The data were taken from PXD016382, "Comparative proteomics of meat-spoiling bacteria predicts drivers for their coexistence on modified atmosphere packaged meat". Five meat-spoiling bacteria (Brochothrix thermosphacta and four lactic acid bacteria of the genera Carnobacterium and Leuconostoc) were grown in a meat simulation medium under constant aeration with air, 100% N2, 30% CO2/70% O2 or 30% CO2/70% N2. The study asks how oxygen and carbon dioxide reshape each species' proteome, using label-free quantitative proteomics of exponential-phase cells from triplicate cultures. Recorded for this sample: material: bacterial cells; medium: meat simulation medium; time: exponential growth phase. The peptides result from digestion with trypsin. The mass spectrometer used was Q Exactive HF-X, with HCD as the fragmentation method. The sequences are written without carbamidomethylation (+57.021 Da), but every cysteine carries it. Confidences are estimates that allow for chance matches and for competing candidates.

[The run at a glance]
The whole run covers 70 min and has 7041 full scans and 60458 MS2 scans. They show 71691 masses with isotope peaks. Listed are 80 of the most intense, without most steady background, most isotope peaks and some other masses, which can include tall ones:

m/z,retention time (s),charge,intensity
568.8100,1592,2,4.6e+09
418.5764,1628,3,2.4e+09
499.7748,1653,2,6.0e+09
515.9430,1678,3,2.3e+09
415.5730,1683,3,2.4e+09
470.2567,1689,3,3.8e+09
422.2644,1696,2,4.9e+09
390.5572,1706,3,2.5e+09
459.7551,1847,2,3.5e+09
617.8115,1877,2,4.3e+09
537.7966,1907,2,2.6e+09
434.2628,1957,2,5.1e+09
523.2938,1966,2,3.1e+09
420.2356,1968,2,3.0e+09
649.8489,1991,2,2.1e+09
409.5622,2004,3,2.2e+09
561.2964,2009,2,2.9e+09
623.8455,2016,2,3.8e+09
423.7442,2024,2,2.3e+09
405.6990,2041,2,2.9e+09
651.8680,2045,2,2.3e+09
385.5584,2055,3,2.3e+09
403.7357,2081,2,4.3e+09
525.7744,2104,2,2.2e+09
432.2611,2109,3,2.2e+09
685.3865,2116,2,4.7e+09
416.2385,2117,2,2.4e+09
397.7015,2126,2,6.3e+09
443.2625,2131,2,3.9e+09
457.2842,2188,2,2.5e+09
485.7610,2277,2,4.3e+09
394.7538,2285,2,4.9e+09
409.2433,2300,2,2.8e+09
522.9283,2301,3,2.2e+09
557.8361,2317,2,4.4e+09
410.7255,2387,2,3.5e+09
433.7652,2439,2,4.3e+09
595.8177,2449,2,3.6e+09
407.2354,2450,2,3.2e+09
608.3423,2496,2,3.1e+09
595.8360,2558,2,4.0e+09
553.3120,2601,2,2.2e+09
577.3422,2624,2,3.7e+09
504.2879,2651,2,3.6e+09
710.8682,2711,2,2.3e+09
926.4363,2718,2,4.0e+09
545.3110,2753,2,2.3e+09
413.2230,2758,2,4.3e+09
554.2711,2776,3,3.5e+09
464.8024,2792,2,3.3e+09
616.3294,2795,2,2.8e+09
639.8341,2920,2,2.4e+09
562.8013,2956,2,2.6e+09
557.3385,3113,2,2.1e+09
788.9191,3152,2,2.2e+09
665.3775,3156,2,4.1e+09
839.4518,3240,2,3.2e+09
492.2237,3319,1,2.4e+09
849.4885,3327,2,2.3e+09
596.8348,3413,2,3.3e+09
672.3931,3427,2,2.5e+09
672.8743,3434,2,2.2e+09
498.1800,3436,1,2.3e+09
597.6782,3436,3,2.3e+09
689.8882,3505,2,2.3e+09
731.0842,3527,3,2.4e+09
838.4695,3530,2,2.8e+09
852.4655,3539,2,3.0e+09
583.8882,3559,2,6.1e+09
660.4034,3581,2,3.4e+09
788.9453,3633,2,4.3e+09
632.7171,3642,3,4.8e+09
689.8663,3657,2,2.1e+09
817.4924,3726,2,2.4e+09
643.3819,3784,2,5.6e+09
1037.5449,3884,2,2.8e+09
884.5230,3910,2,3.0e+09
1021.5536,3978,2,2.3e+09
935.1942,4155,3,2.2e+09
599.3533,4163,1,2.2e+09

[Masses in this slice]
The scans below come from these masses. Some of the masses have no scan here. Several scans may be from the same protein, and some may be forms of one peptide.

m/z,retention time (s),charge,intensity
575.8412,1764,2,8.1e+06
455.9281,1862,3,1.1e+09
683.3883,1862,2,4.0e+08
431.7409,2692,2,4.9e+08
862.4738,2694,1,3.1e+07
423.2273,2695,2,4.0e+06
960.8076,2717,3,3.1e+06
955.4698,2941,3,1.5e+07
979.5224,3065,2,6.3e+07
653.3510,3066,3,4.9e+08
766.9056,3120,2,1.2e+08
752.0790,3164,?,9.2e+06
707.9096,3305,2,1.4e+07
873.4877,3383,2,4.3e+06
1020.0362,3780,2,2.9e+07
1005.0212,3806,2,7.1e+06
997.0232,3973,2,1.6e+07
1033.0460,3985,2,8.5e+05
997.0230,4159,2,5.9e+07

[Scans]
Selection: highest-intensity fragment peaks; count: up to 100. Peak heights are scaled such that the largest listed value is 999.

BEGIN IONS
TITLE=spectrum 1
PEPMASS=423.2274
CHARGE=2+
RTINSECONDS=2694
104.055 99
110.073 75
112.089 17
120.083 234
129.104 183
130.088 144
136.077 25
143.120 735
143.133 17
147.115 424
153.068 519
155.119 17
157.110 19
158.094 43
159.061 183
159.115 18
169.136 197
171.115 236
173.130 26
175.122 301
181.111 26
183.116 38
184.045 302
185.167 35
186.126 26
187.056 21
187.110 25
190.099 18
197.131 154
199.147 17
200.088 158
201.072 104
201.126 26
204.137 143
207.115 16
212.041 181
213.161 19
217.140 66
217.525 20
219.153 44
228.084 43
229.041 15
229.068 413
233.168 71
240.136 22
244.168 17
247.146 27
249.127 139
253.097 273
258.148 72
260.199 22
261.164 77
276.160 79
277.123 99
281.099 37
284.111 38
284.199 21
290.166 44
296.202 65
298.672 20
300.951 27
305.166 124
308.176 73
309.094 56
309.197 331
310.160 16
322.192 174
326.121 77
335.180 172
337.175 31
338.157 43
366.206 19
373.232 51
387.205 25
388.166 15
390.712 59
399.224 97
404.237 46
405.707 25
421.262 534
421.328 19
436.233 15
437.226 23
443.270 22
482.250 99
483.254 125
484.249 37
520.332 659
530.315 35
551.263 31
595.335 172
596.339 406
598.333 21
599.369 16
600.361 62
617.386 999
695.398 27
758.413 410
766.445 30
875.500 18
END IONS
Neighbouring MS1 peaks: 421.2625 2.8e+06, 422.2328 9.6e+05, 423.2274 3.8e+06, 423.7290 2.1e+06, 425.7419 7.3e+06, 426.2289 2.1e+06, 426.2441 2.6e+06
Fragment ions:
175.122,y1 +R
322.192,y2 +F
421.262,y3 +V
520.332,y4 +V
617.386,y5 +P
309.197,y5^2
229.068,b2 +N[Ammonia-loss]M
326.121,b3 +P
157.110,y1-H2O
158.094,y1-NH3
305.166,y2-NH3
404.237,y3-NH3
600.361,y5-NH3
366.206,y6-NH3^2
212.041,b2-NH3
309.094,b3-NH3
201.072,a2
296.202,PVV internal
443.270,PVVF internal
104.055,Imm-M
112.089,Imm-R-NH3
120.083,Imm-F
Putative IDs:
#1 N[Ammonia-loss]MPVVFR	40%
From: Alpha-ketoacid dehydrogenase subunit beta (pdhB, A0A1D2LSI4), if the peptide is right

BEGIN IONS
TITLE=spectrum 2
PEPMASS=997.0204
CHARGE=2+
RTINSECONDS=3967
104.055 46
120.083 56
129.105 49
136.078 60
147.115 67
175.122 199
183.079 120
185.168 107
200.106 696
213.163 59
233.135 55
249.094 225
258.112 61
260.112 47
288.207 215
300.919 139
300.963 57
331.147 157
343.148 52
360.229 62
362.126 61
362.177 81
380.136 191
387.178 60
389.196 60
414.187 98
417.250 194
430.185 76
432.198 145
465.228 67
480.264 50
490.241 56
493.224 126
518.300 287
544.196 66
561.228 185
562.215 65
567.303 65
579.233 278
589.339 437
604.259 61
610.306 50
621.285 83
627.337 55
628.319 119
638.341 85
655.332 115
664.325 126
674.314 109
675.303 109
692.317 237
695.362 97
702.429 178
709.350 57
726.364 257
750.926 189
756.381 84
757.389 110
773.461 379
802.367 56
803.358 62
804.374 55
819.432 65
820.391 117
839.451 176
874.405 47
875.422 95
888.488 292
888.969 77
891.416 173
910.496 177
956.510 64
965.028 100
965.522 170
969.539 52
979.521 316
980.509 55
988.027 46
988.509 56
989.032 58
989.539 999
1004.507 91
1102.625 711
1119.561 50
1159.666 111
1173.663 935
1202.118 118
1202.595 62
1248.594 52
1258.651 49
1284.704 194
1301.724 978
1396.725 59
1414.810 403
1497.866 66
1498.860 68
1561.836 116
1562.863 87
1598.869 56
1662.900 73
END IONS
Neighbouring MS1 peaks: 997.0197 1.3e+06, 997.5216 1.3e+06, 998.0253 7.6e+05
Fragment ions:
175.122,y1 +R
288.207,y2 +L
417.250,y3 +E
518.300,y4 +T
589.339,y5 +A
702.429,y6 +L
773.461,y7 +A
888.488,y8 +D
989.539,y9 +T
1102.625,y10 +I
1173.663,y11 +A
1301.724,y12 +Q
1414.810,y13 +I
1561.836,y14 +M[Oxidation]
1662.900,y15 +T
200.106,b2 +AQ
331.147,b3 +M
432.198,b4 +T
579.233,b5 +M[Oxidation]
692.317,b6 +I
891.416,b8 +QA
1004.507,b9 +I
1284.704,y12-NH3
888.969,y16-NH3^2
183.079,b2-NH3
414.187,b4-H2O
561.228,b5-H2O
562.215,b5-NH3
628.319,b6-CH4SO
674.314,b6-H2O
756.381,b7-CH4SO
802.367,b7-H2O
803.358,b7-NH3
664.325,a6
965.028,parent-CH4SO^2
988.027,parent-H2O^2
988.509,parent-NH3^2
249.094,TM[Oxidation] internal
362.126,MTM[Oxidation]-H2O internal
362.177,TM[Oxidation]I internal
380.136,MTM[Oxidation] internal
490.241,TM[Oxidation]IQ internal
493.224,MTM[Oxidation]I internal
104.055,Imm-M
965.522,parent-CH4SO^2+i
Putative IDs:
#1 AQMTM[Oxidation]IQAITDALATELR	99%
From: Alpha-ketoacid dehydrogenase subunit beta (pdhB, A0A1D2LSI4)

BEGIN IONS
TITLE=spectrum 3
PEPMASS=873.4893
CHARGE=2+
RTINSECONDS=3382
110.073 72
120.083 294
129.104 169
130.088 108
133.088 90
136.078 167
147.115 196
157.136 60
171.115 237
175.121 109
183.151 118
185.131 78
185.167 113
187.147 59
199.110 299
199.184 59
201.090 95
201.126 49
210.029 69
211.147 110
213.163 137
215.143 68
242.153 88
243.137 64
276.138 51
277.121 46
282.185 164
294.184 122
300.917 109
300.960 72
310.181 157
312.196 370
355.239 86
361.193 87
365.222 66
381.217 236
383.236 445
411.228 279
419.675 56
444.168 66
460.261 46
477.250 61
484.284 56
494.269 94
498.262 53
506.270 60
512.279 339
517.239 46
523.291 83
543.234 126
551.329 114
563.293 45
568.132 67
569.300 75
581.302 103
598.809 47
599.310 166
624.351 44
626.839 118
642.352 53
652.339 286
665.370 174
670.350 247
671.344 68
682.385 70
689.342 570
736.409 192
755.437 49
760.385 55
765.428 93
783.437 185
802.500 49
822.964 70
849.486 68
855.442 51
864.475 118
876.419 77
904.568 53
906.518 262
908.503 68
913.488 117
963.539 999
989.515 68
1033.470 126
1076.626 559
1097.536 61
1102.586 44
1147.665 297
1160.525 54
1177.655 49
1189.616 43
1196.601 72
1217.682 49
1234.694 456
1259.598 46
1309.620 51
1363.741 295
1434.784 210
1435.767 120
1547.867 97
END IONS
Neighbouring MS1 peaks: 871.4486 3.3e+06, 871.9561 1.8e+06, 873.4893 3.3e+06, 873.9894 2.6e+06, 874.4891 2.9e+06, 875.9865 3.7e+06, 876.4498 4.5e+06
Fragment ions:
147.115,y1 +K
310.181,y2 +Y
381.217,y3 +A
551.329,y5 +GL
665.370,y6 +N
736.409,y7 +A
906.518,y9 +GL
963.539,y10 +G
1076.626,y11 +I
1147.665,y12 +A
1234.694,y13 +S
1363.741,y14 +E
1434.784,y15 +A
1547.867,y16 +L
822.964,y17^2 +P
199.110,b2 +TP
312.196,b3 +L
383.236,b4 +A
512.279,b5 +E
599.310,b6 +S
670.350,b7 +A
783.437,b8 +I
129.104,y1-H2O
130.088,y1-NH3
294.184,b3-H2O
365.222,b4-H2O
494.269,b5-H2O
581.302,b6-H2O
652.339,b7-H2O
765.428,b8-H2O
171.115,a2
355.239,a4
484.284,a5
642.352,a7
755.437,a8
864.475,parent-H2O^2
157.136,LA-CO internal
183.151,PL-CO internal
185.131,LA internal
201.090,AE internal
211.147,PL internal
242.153,AIG internal
282.185,PLA internal
411.228,PLAE internal
498.262,PLAES internal
569.300,PLAESA internal
136.078,Imm-Y
Putative IDs:
#1 TPLAESAIGGLANGLAYK	99%
From: Alpha-ketoacid dehydrogenase subunit beta (pdhB, A0A1D2LSI4)

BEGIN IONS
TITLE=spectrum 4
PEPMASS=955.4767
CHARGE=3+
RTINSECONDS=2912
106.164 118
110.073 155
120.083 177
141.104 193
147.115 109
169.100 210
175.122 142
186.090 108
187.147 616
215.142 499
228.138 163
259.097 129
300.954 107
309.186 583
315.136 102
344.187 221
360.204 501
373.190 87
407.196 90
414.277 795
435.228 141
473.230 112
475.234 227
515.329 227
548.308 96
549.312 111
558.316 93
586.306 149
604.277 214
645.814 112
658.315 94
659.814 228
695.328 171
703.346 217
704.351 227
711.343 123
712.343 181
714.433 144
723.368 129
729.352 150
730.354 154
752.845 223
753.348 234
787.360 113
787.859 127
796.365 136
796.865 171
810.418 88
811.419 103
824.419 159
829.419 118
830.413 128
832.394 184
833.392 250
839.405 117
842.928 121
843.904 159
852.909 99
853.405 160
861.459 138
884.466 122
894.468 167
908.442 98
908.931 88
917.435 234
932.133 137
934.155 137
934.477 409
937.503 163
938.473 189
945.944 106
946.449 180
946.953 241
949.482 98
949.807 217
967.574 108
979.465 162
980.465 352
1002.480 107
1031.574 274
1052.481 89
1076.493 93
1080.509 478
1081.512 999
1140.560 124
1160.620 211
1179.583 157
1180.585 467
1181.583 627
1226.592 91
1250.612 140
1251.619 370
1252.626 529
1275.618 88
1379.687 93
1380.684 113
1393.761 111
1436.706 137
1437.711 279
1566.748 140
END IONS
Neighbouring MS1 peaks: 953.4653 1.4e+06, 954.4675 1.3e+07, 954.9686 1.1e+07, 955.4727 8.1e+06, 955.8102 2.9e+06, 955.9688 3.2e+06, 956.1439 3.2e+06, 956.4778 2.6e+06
Fragment ions:
147.115,y1 +K
414.277,y4 +PGL
515.329,y5 +T
714.433,y7 +AQ
861.459,y8 +M[Oxidation]
1031.574,y10 +GL
1160.620,y11 +E
169.100,b2 +AP
373.190,b4 +FG
586.306,b7 +GGV
723.368,b8 +H
824.419,b9 +T
659.814,b13^2
695.328,b14^2 +A
752.845,b15^2 +D
796.365,b16^2 +S
852.909,b17^2 +L
917.435,b18^2 +E
945.944,b19^2 +G
1002.480,b20^2 +L
967.574,y10-CH4SO
1180.585,y22-H2O^2
787.360,b16-H2O^2
843.904,b17-H2O^2
141.104,a2
949.482,parent-H2O^3
949.807,parent-NH3^3
110.073,Imm-H
120.083,Imm-F
753.348,b15^2+i
787.859,b16-H2O^2+i
796.865,b16^2+i
853.405,b17^2+i
946.449,b19^2+i
946.953,b19^2+2i
Putative IDs:
#1 APFGGGVHTPEMHADSLEGLM[Oxidation]AQTPGLK	99%
From: Alpha-ketoacid dehydrogenase subunit beta (pdhB, A0A1D2LSI4)
Probable co-eluting peptide: TLEEGQAVTFEVEDGQR (2+, m/z 954.47): y1 175.122, b2 215.142, b3 344.187, y3 360.204, b4 473.230, y4 475.234, y5 604.277, b6 658.315, y6 703.346, b7 729.352, y7 832.394, y8 979.465, y9 1080.509, y10 1179.583, y11 1250.612

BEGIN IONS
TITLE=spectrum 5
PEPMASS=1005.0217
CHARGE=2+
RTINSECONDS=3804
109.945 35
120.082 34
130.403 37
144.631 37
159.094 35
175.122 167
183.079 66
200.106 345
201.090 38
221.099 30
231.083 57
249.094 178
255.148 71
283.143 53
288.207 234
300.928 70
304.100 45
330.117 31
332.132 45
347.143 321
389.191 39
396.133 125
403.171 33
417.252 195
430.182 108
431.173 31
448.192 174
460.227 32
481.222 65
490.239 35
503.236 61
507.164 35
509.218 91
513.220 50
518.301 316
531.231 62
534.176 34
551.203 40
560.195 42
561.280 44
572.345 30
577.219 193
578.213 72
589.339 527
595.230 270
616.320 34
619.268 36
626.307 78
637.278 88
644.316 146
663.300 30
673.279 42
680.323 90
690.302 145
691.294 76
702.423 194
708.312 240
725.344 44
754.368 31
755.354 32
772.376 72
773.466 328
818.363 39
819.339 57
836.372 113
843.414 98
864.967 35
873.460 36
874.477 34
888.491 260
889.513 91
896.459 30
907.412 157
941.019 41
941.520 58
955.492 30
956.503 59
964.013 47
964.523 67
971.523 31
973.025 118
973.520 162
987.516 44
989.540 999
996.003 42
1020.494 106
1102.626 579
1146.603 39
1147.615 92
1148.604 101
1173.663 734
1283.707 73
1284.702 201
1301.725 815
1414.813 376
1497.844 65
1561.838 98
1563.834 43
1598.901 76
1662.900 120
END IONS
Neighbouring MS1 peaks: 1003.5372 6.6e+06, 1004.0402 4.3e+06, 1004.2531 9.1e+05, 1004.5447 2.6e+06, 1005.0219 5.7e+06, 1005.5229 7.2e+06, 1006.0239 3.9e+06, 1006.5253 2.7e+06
Compared with scan 2, the neutral mass is about 16.00 Da heavier. Recurring here: that scan's y8, y9, y10, y11, y12, y13, y14 and y15. Moved by the same mass: that scan's b3 to 347.143, b4 to 448.192, b5 to 595.230, b6 to 708.312, b8 to 907.412.
Fragment ions:
175.122,y1 +R
288.207,y2 +L
417.252,y3 +E
518.301,y4 +T
589.339,y5 +A
702.423,y6 +L
773.466,y7 +A
888.491,y8 +D
989.540,y9 +T
1102.626,y10 +I
1173.663,y11 +A
1301.725,y12 +Q
1414.813,y13 +I
1561.838,y14 +M[Oxidation]
1662.900,y15 +T
200.106,b2 +AQ
347.143,b3 +M[Oxidation]
448.192,b4 +T
595.230,b5 +M[Oxidation]
708.312,b6 +I
836.372,b7 +Q
907.412,b8 +A
1020.494,b9 +I
971.523,y9-H2O
1283.707,y12-H2O
1284.702,y12-NH3
1497.844,y14-CH4SO
1598.901,y15-CH4SO
896.459,y16-H2O^2
183.079,b2-NH3
283.143,b3-CH4SO
330.117,b3-NH3
430.182,b4-H2O
531.231,b5-CH4SO
577.219,b5-H2O
644.316,b6-CH4SO
690.302,b6-H2O
691.294,b6-NH3
772.376,b7-CH4SO
818.363,b7-H2O
843.414,b8-CH4SO
956.503,b9-CH4SO
680.323,a6
973.025,parent-CH4SO^2
221.099,M[Oxidation]T-CO internal
231.083,M[Oxidation]T-H2O internal
249.094,M[Oxidation]T internal
389.191,M[Oxidation]IQ internal
396.133,M[Oxidation]TM[Oxidation] internal
460.227,M[Oxidation]IQA internal
490.239,TM[Oxidation]IQ internal
509.218,M[Oxidation]TM[Oxidation]I internal
973.520,parent-CH4SO^2+i
Putative IDs:
#1 AQM[Oxidation]TM[Oxidation]IQAITDALATELR	99%
From: Alpha-ketoacid dehydrogenase subunit beta (pdhB, A0A1D2LSI4)

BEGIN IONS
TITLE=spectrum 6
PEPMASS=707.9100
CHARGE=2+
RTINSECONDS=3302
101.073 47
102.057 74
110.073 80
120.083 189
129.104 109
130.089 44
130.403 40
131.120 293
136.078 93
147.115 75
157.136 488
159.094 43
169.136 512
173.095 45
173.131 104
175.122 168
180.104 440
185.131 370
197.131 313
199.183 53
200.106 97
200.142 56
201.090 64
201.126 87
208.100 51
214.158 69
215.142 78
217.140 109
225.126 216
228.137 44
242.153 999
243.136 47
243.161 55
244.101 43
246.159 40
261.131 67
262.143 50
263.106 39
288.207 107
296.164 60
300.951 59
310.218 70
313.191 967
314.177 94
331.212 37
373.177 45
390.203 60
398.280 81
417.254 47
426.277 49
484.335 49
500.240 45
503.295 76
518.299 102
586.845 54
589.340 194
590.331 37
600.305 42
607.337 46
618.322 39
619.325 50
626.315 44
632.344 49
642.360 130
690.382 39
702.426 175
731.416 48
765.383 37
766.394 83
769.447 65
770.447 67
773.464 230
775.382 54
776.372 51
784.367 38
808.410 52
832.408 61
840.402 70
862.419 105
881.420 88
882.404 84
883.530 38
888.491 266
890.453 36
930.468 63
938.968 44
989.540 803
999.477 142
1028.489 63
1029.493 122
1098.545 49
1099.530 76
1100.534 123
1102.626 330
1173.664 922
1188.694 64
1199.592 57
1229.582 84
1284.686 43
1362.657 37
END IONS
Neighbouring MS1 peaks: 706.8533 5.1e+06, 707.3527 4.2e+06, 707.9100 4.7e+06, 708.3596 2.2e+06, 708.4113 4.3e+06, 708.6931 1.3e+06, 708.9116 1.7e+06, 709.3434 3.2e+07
Compared with scan 2, the neutral mass is about 578.22 Da lighter. The peaks in common include that scan's y4, y5, y6, y7, y8, y9, y10 and y11. Moved by the same mass: that scan's b8 to 313.191 (b3 here), b9 to 426.277 (b4 here).
Fragment ions:
175.122,y1 +R
288.207,y2 +L
417.254,y3 +E
518.299,y4 +T
589.340,y5 +A
702.426,y6 +L
773.464,y7 +A
888.491,y8 +D
989.540,y9 +T
1102.626,y10 +I
1173.664,y11 +A
242.153,b2 +IQ
313.191,b3 +A
426.277,b4 +I
642.360,y12-H2O^2
225.126,b2-NH3
296.164,b3-NH3
214.158,a2
398.280,a4
157.136,AI-CO internal
173.095,AT internal
185.131,AI internal
197.131,IT-H2O internal
200.106,QA internal
215.142,IT internal
243.136,EL internal
101.073,Imm-Q
102.057,Imm-E
Putative IDs:
#1 IQAITDALATELR	99%
From: Alpha-ketoacid dehydrogenase subunit beta (pdhB, A0A1D2LSI4)

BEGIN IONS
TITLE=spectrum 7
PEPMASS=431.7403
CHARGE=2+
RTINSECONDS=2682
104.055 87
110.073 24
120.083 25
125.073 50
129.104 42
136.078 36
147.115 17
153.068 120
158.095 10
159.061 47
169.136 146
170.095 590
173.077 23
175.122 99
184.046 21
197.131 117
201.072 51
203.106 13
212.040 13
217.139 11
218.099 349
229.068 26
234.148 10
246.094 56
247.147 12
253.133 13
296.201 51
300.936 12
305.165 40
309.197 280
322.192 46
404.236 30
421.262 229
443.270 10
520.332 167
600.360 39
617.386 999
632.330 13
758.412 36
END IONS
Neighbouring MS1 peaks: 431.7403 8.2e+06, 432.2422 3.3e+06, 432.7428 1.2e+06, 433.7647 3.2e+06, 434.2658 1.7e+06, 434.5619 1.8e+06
Fragment ions:
175.122,y1 +R
322.192,y2 +F
421.262,y3 +V
520.332,y4 +V
617.386,y5 +P
309.197,y5^2
246.094,b2 +NM
158.095,y1-NH3
305.165,y2-NH3
404.236,y3-NH3
600.360,y5-NH3
229.068,b2-NH3
218.099,a2
169.136,PV-CO internal
197.131,PV internal
247.147,VF internal
296.201,PVV internal
443.270,PVVF internal
104.055,Imm-M
120.083,Imm-F
Putative IDs:
#1 NMPVVFR	99%
From: Alpha-ketoacid dehydrogenase subunit beta (pdhB, A0A1D2LSI4)

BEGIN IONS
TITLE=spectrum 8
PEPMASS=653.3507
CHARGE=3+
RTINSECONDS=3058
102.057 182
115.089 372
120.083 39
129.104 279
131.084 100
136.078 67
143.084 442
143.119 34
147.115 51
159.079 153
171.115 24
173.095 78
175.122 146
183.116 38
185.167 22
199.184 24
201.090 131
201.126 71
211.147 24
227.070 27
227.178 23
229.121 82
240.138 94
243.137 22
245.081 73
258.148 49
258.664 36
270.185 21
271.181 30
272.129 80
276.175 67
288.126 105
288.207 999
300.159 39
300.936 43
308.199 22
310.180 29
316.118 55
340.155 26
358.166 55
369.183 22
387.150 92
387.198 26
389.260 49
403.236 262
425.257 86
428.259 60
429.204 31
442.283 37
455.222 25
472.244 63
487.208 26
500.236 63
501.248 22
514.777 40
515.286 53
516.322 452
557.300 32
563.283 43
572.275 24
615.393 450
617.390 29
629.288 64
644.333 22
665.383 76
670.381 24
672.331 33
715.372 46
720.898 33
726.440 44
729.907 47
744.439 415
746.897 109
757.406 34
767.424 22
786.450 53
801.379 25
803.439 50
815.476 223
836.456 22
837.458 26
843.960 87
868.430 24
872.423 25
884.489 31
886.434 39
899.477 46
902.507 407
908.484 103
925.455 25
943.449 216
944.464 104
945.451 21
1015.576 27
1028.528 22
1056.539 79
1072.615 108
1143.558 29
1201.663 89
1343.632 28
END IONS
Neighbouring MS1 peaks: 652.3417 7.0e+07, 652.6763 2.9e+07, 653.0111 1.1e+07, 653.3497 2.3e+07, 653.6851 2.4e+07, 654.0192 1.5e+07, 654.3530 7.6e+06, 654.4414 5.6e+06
Fragment ions:
175.122,y1 +R
288.207,y2 +L
403.236,y3 +D
516.322,y4 +I
258.664,y4^2
615.393,y5 +V
308.199,y5^2
744.439,y6 +E
815.476,y7 +A
902.507,y8 +S
1072.615,y10 +GI
1201.663,y11 +E
665.383,y12^2 +K
729.907,y13^2 +E
786.450,y14^2 +L
843.960,y15^2 +D
908.484,y16^2 +E
143.084,b2 +AA
272.129,b3 +E
500.236,b5 +DL
629.288,b6 +E
886.434,b8 +KE
943.449,b9 +G
1056.539,b10 +I
1143.558,b11 +S
672.331,b13^2 +AE
271.181,y2-NH3
884.489,y8-H2O
720.898,y13-H2O^2
899.477,y16-H2O^2
868.430,b8-H2O
563.283,b11-H2O^2
115.089,a2
472.244,a5
131.084,SA-CO internal
143.119,GI-CO internal
159.079,SA internal
171.115,GI internal
173.095,AE-CO internal
183.116,IS-H2O internal
201.090,AE internal
201.126,IS internal
227.070,ED-H2O internal
229.121,DL internal
240.138,EK-H2O internal
243.137,LE internal
245.081,ED internal
258.148,EK internal
288.126,SAE internal
300.159,EGI internal
316.118,AED internal
340.155,EDL-H2O internal
358.166,EDL internal
428.259,KEGI internal
429.204,AEDL internal
487.208,EDLE internal
102.057,Imm-E
Putative IDs:
#1 AAEDLEKEGISAEVIDLR	99%
From: Alpha-ketoacid dehydrogenase subunit beta (pdhB, A0A1D2LSI4)

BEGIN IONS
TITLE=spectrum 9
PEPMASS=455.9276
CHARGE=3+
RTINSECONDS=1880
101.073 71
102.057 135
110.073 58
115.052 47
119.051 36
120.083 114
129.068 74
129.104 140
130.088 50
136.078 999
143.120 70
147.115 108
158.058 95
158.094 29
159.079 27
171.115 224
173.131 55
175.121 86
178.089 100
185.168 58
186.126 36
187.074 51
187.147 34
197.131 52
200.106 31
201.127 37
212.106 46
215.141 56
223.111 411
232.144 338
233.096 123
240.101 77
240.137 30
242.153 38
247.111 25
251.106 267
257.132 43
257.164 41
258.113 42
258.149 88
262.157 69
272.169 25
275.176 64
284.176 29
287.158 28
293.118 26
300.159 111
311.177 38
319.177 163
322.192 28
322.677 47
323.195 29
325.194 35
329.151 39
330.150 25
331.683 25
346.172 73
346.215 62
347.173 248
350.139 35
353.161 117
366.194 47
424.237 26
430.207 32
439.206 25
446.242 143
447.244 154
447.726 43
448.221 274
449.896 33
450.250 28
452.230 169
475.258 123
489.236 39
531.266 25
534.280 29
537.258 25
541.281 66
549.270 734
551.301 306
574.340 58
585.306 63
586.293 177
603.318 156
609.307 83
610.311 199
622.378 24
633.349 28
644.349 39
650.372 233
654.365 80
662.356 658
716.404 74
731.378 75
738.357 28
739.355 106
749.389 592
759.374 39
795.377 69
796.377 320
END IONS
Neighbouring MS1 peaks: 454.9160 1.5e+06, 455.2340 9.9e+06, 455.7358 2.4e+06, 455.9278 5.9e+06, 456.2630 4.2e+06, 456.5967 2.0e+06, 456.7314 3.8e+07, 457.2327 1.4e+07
Fragment ions:
147.115,y1 +K
275.176,y2 +Q
346.215,y3 +A
475.258,y4 +E
603.318,y5 +Q
716.404,y6 +I
353.161,b3 +TNH
452.230,b4 +V
551.301,b5 +V
650.372,b6 +V
129.104,y1-H2O
130.088,y1-NH3
257.164,y2-H2O
258.149,y2-NH3
585.306,y5-H2O
586.293,y5-NH3
534.280,b5-NH3
633.349,b6-NH3
424.237,a4
622.378,a6
450.250,parent-NH3^3
101.073,Imm-Q
102.057,Imm-E
110.073,Imm-H
Putative IDs:
#1 TNHVVVIQEAQK	99%
From: Alpha-ketoacid dehydrogenase subunit beta (pdhB, A0A1D2LSI4)
Probable co-eluting peptide: YSLTESGR (2+, m/z 456.73): y1 175.121, y2 232.144, b2 251.106, y3 319.177, y4 448.221, y5 549.270, y6 662.356, y7 749.389

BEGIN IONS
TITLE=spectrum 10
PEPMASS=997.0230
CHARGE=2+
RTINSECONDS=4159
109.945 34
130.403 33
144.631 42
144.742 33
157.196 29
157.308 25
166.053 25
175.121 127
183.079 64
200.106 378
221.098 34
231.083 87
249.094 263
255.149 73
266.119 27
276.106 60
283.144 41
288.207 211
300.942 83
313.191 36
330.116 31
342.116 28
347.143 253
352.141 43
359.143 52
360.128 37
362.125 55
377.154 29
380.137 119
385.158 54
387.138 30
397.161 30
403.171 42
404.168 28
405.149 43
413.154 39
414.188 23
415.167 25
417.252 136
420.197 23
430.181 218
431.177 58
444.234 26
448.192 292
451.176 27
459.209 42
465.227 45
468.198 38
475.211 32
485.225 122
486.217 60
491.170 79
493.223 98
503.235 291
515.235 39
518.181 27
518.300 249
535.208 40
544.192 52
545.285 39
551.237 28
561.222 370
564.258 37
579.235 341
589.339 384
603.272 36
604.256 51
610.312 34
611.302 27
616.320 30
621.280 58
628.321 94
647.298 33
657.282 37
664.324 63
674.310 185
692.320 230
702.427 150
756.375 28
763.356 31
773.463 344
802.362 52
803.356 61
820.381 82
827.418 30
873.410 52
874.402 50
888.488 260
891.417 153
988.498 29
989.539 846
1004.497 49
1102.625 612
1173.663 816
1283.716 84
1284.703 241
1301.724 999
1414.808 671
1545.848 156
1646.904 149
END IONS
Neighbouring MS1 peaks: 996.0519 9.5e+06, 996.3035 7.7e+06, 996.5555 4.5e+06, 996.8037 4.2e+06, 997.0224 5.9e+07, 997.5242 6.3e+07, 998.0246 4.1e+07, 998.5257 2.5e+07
The same precursor as scan 2, but 3 min later. A modification may sit on another residue here, which would move the fragments between the two sites. Shared peaks include scan 2's y6, y7, y8, y9, y10, y11, y12 and y13.
Fragment ions:
175.121,y1 +R
288.207,y2 +L
417.252,y3 +E
518.300,y4 +T
589.339,y5 +A
702.427,y6 +L
773.463,y7 +A
888.488,y8 +D
989.539,y9 +T
1102.625,y10 +I
1173.663,y11 +A
1301.724,y12 +Q
1414.808,y13 +I
1545.848,y14 +M
1646.904,y15 +T
200.106,b2 +AQ
347.143,b3 +M[Oxidation]
448.192,b4 +T
579.235,b5 +M
692.320,b6 +I
820.381,b7 +Q
891.417,b8 +A
1004.497,b9 +I
1283.716,y12-H2O
1284.703,y12-NH3
183.079,b2-NH3
283.144,b3-CH4SO
330.116,b3-NH3
430.181,b4-H2O
515.235,b5-CH4SO
561.222,b5-H2O
628.321,b6-CH4SO
674.310,b6-H2O
802.362,b7-H2O
803.356,b7-NH3
827.418,b8-CH4SO
873.410,b8-H2O
420.197,a4
551.237,a5
664.324,a6
221.098,M[Oxidation]T-CO internal
231.083,M[Oxidation]T-H2O internal
249.094,M[Oxidation]T internal
276.106,QM[Oxidation] internal
313.191,IQA internal
359.143,QM[Oxidation]T-H2O internal
362.125,M[Oxidation]TM-H2O internal
377.154,QM[Oxidation]T internal
380.137,M[Oxidation]TM internal
444.234,MIQA internal
493.223,M[Oxidation]TMI internal
Putative IDs:
#1 AQM[Oxidation]TMIQAITDALATELR	99%
From: Alpha-ketoacid dehydrogenase subunit beta (pdhB, A0A1D2LSI4)

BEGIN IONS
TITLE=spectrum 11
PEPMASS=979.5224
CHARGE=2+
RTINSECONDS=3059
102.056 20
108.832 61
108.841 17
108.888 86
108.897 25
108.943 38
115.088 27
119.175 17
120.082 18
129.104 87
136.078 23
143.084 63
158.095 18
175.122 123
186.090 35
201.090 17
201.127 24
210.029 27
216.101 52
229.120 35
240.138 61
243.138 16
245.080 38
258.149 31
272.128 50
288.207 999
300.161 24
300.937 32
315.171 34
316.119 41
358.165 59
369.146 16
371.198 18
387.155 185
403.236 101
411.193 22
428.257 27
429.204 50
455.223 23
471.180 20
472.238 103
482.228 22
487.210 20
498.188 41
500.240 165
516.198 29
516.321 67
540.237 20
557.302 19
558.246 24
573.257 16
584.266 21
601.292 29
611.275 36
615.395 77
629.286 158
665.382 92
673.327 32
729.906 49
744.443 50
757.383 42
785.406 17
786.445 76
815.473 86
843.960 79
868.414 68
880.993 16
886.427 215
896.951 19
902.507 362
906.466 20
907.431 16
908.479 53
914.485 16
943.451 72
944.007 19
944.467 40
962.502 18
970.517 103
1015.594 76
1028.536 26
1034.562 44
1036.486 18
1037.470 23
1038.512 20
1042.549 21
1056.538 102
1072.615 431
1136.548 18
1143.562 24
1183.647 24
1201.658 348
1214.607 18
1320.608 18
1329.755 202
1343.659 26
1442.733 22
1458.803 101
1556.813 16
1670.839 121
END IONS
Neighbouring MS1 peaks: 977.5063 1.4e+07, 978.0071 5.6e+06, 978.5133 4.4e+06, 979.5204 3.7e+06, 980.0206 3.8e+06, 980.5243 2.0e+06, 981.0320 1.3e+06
The same neutral mass as scan 8, in a different charge state and at about the same time. The peaks in common include that scan's y8, y10, y11, y12^2, y13^2, y14^2, y15^2 and y16^2.
Fragment ions:
175.122,y1 +R
288.207,y2 +L
403.236,y3 +D
516.321,y4 +I
615.395,y5 +V
744.443,y6 +E
815.473,y7 +A
902.507,y8 +S
1015.594,y9 +I
1072.615,y10 +G
1201.658,y11 +E
1329.755,y12 +K
665.382,y12^2
1458.803,y13 +E
729.906,y13^2
786.445,y14^2 +L
843.960,y15^2 +D
908.479,y16^2 +E
944.007,y17^2 +A
143.084,b2 +AA
272.128,b3 +E
387.155,b4 +D
500.240,b5 +L
629.286,b6 +E
757.383,b7 +K
886.427,b8 +E
943.451,b9 +G
1056.538,b10 +I
1143.562,b11 +S
1214.607,b12 +A
1343.659,b13 +E
1442.733,b14 +V
1670.839,b16 +ID
158.095,y1-NH3
1183.647,y11-H2O
369.146,b4-H2O
482.228,b5-H2O
611.275,b6-H2O
868.414,b8-H2O
115.088,a2
601.292,a6
1028.536,a10
970.517,parent-H2O^2
201.090,AE internal
201.127,IS internal
229.120,DL internal
240.138,EK-H2O internal
243.138,LE internal
245.080,ED internal
258.149,EK internal
300.161,EGI internal
315.171,KEG internal
316.119,AED internal
358.165,EDL internal
428.257,KEGI internal
429.204,AEDL internal
487.210,EDLE internal
102.056,Imm-E
Putative IDs:
#1 AAEDLEKEGISAEVIDLR	99%
From: Alpha-ketoacid dehydrogenase subunit beta (pdhB, A0A1D2LSI4)

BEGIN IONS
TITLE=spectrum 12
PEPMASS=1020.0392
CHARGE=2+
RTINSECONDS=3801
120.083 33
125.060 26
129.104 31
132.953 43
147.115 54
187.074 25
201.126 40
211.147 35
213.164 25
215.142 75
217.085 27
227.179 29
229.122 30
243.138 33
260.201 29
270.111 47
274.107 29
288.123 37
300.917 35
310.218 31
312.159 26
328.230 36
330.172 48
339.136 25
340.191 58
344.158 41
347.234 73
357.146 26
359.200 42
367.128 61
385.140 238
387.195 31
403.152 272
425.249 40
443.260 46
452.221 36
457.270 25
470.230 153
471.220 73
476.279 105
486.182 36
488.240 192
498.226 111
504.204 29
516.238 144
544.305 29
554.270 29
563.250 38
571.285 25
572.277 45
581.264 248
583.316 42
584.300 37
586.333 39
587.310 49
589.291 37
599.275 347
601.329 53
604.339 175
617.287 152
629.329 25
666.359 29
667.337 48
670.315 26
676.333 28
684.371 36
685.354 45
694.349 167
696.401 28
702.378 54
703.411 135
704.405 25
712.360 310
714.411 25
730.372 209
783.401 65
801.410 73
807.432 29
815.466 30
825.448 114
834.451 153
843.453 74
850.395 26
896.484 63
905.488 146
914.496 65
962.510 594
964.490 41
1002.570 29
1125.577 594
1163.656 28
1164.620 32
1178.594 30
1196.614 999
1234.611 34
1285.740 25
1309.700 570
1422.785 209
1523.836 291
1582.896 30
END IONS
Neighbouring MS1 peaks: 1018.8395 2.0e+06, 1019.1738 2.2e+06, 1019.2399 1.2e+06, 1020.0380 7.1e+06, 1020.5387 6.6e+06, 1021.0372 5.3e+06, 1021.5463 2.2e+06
Fragment ions:
147.115,y1 +K
260.201,y2 +L
347.234,y3 +S
476.279,y4 +E
604.339,y5 +Q
703.411,y6 +V
834.451,y7 +M
905.488,y8 +A
962.510,y9 +G
1125.577,y10 +Y
1196.614,y11 +A
1309.700,y12 +I
1422.785,y13 +L
1523.836,y14 +T
187.074,b2 +EG
288.123,b3 +T
403.152,b4 +D
516.238,b5 +I
617.287,b6 +T
730.372,b7 +L
843.453,b8 +I
914.496,b9 +A
129.104,y1-H2O
586.333,y5-H2O
587.310,y5-NH3
1178.594,y11-H2O
270.111,b3-H2O
385.140,b4-H2O
498.226,b5-H2O
599.275,b6-H2O
712.360,b7-H2O
825.448,b8-H2O
896.484,b9-H2O
488.240,a5
589.291,a6
702.378,a7
815.466,a8
201.126,SL internal
215.142,IT internal
217.085,TD internal
227.179,LI internal
229.122,DI internal
274.107,GTD internal
310.218,ITL-H2O internal
312.159,TDI-H2O internal
328.230,ITL internal
330.172,TDI internal
387.195,GTDI internal
Putative IDs:
#1 EGTDITLIAYGAMVQESLK	99%
From: Alpha-ketoacid dehydrogenase subunit beta (pdhB, A0A1D2LSI4)

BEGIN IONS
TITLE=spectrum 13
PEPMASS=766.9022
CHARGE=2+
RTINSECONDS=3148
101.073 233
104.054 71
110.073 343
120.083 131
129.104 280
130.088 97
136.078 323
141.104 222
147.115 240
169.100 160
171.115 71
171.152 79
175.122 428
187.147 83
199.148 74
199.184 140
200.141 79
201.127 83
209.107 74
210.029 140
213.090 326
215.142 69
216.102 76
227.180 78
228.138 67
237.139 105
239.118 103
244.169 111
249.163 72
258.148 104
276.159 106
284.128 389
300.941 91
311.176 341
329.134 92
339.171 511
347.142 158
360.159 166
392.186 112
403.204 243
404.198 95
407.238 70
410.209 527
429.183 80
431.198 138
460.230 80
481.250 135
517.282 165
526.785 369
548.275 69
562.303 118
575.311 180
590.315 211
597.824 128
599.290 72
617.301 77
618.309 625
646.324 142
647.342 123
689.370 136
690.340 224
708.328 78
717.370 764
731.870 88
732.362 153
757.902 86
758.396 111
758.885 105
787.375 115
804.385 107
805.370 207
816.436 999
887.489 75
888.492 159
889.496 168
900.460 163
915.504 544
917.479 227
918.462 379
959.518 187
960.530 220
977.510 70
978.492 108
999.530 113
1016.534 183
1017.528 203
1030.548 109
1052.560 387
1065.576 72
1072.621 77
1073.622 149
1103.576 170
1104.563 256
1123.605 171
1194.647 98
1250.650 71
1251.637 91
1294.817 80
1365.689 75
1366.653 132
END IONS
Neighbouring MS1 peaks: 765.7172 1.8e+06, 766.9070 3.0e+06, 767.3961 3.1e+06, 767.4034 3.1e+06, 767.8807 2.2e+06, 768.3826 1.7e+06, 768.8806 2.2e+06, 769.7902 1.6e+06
Fragment ions:
175.122,y1 +R
404.198,y3 +ND
517.282,y4 +I
646.324,y5 +E
915.504,y8 +VVA
1052.560,y9 +H
526.785,y9^2
1123.605,y10 +A
562.303,y10^2
1194.647,y11 +A
597.824,y11^2
339.171,b4
410.209,b5 +A
481.250,b6 +A
618.309,b7 +H
717.370,b8 +V
887.489,b10 +VA
1016.534,b11 +E
311.176,a4
590.315,a7
757.902,parent-H2O^2
758.396,parent-NH3^2
228.138,AGV internal
101.073,Imm-Q
110.073,Imm-H
Putative IDs:
#1 [Gln->pyro-Glu]-QAGVAAHVVAEINDR	90%
From: Alpha-ketoacid dehydrogenase subunit beta (pdhB, A0A1D2LSI4)
Probable co-eluting peptide: APDFSVLDNGLEEK (2+, m/z 767.39): y1 147.115, b2 169.100, y2 276.159, b3 284.128, b4 431.198, y5 575.311, b6 617.301, y7 804.385, y10 1103.576, y11 1250.650

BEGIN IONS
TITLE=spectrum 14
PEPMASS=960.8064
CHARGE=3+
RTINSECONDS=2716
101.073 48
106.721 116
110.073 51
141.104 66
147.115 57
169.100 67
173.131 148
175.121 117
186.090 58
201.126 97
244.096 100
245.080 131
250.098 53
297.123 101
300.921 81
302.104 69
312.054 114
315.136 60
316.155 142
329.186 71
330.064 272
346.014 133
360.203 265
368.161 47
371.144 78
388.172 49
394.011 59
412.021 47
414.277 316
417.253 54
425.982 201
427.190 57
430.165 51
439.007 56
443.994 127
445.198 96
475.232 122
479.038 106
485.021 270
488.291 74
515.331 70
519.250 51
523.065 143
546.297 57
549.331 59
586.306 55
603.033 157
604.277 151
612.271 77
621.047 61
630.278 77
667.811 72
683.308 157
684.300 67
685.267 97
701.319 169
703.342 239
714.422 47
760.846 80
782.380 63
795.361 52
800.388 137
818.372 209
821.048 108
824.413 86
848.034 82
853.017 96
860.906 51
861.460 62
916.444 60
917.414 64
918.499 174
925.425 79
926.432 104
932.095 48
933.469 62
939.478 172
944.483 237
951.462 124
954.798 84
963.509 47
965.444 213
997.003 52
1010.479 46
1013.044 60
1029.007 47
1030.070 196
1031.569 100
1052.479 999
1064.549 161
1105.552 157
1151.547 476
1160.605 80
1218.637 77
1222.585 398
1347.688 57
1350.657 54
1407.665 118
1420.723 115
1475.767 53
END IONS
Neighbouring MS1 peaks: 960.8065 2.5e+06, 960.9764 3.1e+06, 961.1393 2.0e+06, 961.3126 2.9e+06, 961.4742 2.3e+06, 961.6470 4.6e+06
Compared with scan 4, this peptide measures about 15.99 Da heavier. Recurring here: that scan's b9, y1, y4, y5, y7, y8, y10 and y11. Shifted by that mass, divided by the ion's charge: scan 4's b13^2 to 667.811, b15^2 to 760.846, b17^2 to 860.906, b18^2 to 925.425, b20^2 to 1010.479.
Fragment ions:
147.115,y1 +K
414.277,y4 +PGL
515.331,y5 +T
714.422,y7 +AQ
861.460,y8 +M[Oxidation]
1031.569,y10 +GL
1160.605,y11 +E
1475.767,y14 +DSL
1029.007,y19^2
169.100,b2 +AP
586.306,b7
824.413,b9 +HT
667.811,b13^2
760.846,b15^2 +AD
860.906,b17^2 +SL
925.425,b18^2 +E
1010.479,b20^2 +GL
997.003,y19-CH4SO^2
795.361,b16-H2O^2
141.104,a2
939.478,parent-CH4SO^3
954.798,parent-H2O^3
101.073,Imm-Q
110.073,Imm-H
Putative IDs:
#1 APFGGGVHTPEM[Oxidation]HADSLEGLM[Oxidation]AQTPGLK	90%
From: Alpha-ketoacid dehydrogenase subunit beta (pdhB, A0A1D2LSI4)

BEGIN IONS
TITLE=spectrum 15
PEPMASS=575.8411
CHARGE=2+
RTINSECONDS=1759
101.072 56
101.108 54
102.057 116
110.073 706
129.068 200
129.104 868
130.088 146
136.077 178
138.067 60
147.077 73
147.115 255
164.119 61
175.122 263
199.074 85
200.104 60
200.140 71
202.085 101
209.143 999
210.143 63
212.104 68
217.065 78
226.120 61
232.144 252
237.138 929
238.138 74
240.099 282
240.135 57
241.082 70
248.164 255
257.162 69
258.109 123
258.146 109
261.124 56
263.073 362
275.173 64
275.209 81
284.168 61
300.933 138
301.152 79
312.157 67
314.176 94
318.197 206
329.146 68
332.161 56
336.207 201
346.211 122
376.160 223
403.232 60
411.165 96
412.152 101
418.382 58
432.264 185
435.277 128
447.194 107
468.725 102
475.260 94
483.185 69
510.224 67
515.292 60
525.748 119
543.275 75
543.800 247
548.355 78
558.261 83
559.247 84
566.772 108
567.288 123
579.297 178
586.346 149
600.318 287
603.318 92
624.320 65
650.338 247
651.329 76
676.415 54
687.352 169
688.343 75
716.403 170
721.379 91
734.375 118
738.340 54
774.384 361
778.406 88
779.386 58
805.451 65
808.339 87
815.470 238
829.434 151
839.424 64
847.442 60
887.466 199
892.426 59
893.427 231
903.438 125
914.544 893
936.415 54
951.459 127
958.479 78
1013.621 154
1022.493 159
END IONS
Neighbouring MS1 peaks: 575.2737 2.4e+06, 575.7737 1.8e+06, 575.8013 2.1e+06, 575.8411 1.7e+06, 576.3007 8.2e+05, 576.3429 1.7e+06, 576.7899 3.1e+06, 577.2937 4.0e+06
Against scan 9, this peptide measures about 215.09 Da lighter. Recurring here: scan 9's y1, y2, y3, y4, y5 and y6. Moved by the same mass: that scan's b4 to 237.138 (b2 here), b5 to 336.207 (b3 here), b6 to 435.277 (b4 here).
Fragment ions:
147.115,y1 +K
275.173,y2 +Q
346.211,y3 +A
475.260,y4 +E
603.318,y5 +Q
716.403,y6 +I
815.470,y7 +V
914.544,y8 +V
1013.621,y9 +V
237.138,b2 +HV
336.207,b3 +V
435.277,b4 +V
548.355,b5 +I
676.415,b6 +Q
805.451,b7 +E
403.232,b7^2
129.104,y1-H2O
130.088,y1-NH3
257.162,y2-H2O
258.146,y2-NH3
318.197,b3-H2O
209.143,a2
101.072,Imm-Q
101.108,Imm-K
102.057,Imm-E
110.073,Imm-H
238.138,b2+i
Putative IDs:
#1 HVVVIQEAQK	99%
From: Alpha-ketoacid dehydrogenase subunit beta (pdhB, A0A1D2LSI4)

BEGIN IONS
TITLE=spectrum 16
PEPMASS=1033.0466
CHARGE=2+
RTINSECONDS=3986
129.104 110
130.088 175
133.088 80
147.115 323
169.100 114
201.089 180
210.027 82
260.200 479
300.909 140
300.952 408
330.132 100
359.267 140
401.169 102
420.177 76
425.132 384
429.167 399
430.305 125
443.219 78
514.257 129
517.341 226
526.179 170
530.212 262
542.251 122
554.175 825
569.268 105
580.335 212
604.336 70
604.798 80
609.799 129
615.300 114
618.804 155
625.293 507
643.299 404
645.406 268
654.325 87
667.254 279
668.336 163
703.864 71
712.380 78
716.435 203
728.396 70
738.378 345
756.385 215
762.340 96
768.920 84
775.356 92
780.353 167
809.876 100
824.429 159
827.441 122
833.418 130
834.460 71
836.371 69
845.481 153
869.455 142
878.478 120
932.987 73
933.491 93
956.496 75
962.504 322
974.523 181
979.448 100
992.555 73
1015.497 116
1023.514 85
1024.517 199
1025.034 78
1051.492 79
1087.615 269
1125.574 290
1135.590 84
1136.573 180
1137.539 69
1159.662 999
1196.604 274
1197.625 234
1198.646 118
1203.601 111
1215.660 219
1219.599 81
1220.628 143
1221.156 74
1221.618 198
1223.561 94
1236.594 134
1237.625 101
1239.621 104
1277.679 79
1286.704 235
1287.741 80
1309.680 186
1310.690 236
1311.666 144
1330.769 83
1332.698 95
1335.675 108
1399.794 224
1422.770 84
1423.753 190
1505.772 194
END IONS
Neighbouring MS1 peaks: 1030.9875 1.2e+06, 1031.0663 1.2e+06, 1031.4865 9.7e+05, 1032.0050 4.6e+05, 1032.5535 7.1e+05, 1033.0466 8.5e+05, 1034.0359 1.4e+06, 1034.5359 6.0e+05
Against scan 12, this peptide measures about 26.01 Da heavier. Recurring here: that scan's y2, y5, y7, y9, y10, y11, y12 and y13. Shifted by that mass: that scan's b4 to 429.167, b5 to 542.251, b6 to 643.299, b7 to 756.385, b8 to 869.455.
Fragment ions:
147.115,y1 +K
260.200,y2 +L
604.336,y5 +QES
834.460,y7 +MV
962.504,y9 +GA
1125.574,y10 +Y
1196.604,y11 +A
1309.680,y12 +I
1422.770,y13 +L
429.167,b4
542.251,b5 +I
643.299,b6 +T
756.385,b7 +L
869.455,b8 +I
129.104,y1-H2O
130.088,y1-NH3
625.293,b6-H2O
738.378,b7-H2O
401.169,a4
514.257,a5
615.300,a6
1024.517,parent-NH3^2
1310.690,y12+i
Putative IDs:
#1 [Delta:H(2)C(2)]-EGTDITLIAYGAMVQESLK	90%
From: Alpha-ketoacid dehydrogenase subunit beta (pdhB, A0A1D2LSI4)

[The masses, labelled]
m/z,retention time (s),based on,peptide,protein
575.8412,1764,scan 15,HVVVIQEAQK,pdhB
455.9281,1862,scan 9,TNHVVVIQEAQK,pdhB
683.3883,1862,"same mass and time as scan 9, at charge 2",TNHVVVIQEAQK,pdhB
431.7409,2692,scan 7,NMPVVFR,pdhB
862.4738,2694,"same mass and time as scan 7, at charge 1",NMPVVFR,pdhB
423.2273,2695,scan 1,N[Ammonia-loss]MPVVFR (only a guess),"pdhB, if the peptide is right"
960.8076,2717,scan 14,APFGGGVHTPEM[Oxidation]HADSLEGLM[Oxidation]AQTPGLK,pdhB
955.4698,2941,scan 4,APFGGGVHTPEMHADSLEGLM[Oxidation]AQTPGLK,pdhB
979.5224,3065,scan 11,AAEDLEKEGISAEVIDLR,pdhB
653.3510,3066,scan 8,AAEDLEKEGISAEVIDLR,pdhB
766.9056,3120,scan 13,[Gln->pyro-Glu]-QAGVAAHVVAEINDR,pdhB
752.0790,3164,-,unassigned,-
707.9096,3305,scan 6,IQAITDALATELR,pdhB
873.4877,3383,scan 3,TPLAESAIGGLANGLAYK,pdhB
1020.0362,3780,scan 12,EGTDITLIAYGAMVQESLK,pdhB
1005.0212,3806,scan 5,AQM[Oxidation]TM[Oxidation]IQAITDALATELR,pdhB
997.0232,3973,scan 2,AQMTM[Oxidation]IQAITDALATELR,pdhB
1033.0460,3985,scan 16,[Delta:H(2)C(2)]-EGTDITLIAYGAMVQESLK,pdhB
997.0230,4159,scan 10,AQM[Oxidation]TMIQAITDALATELR,pdhB

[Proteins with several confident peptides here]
- Scans 2, 3, 4, 5, 6, 7, 8, 9, 10, 11, 12, 13, 14, 15 and 16: 10 peptides of Alpha-ketoacid dehydrogenase subunit beta (pdhB, A0A1D2LSI4). These scans cover residues 2-19, 56-73, 110-144, 201-237 and 254-280 of its 325 residues. Scan 1 may belong here too.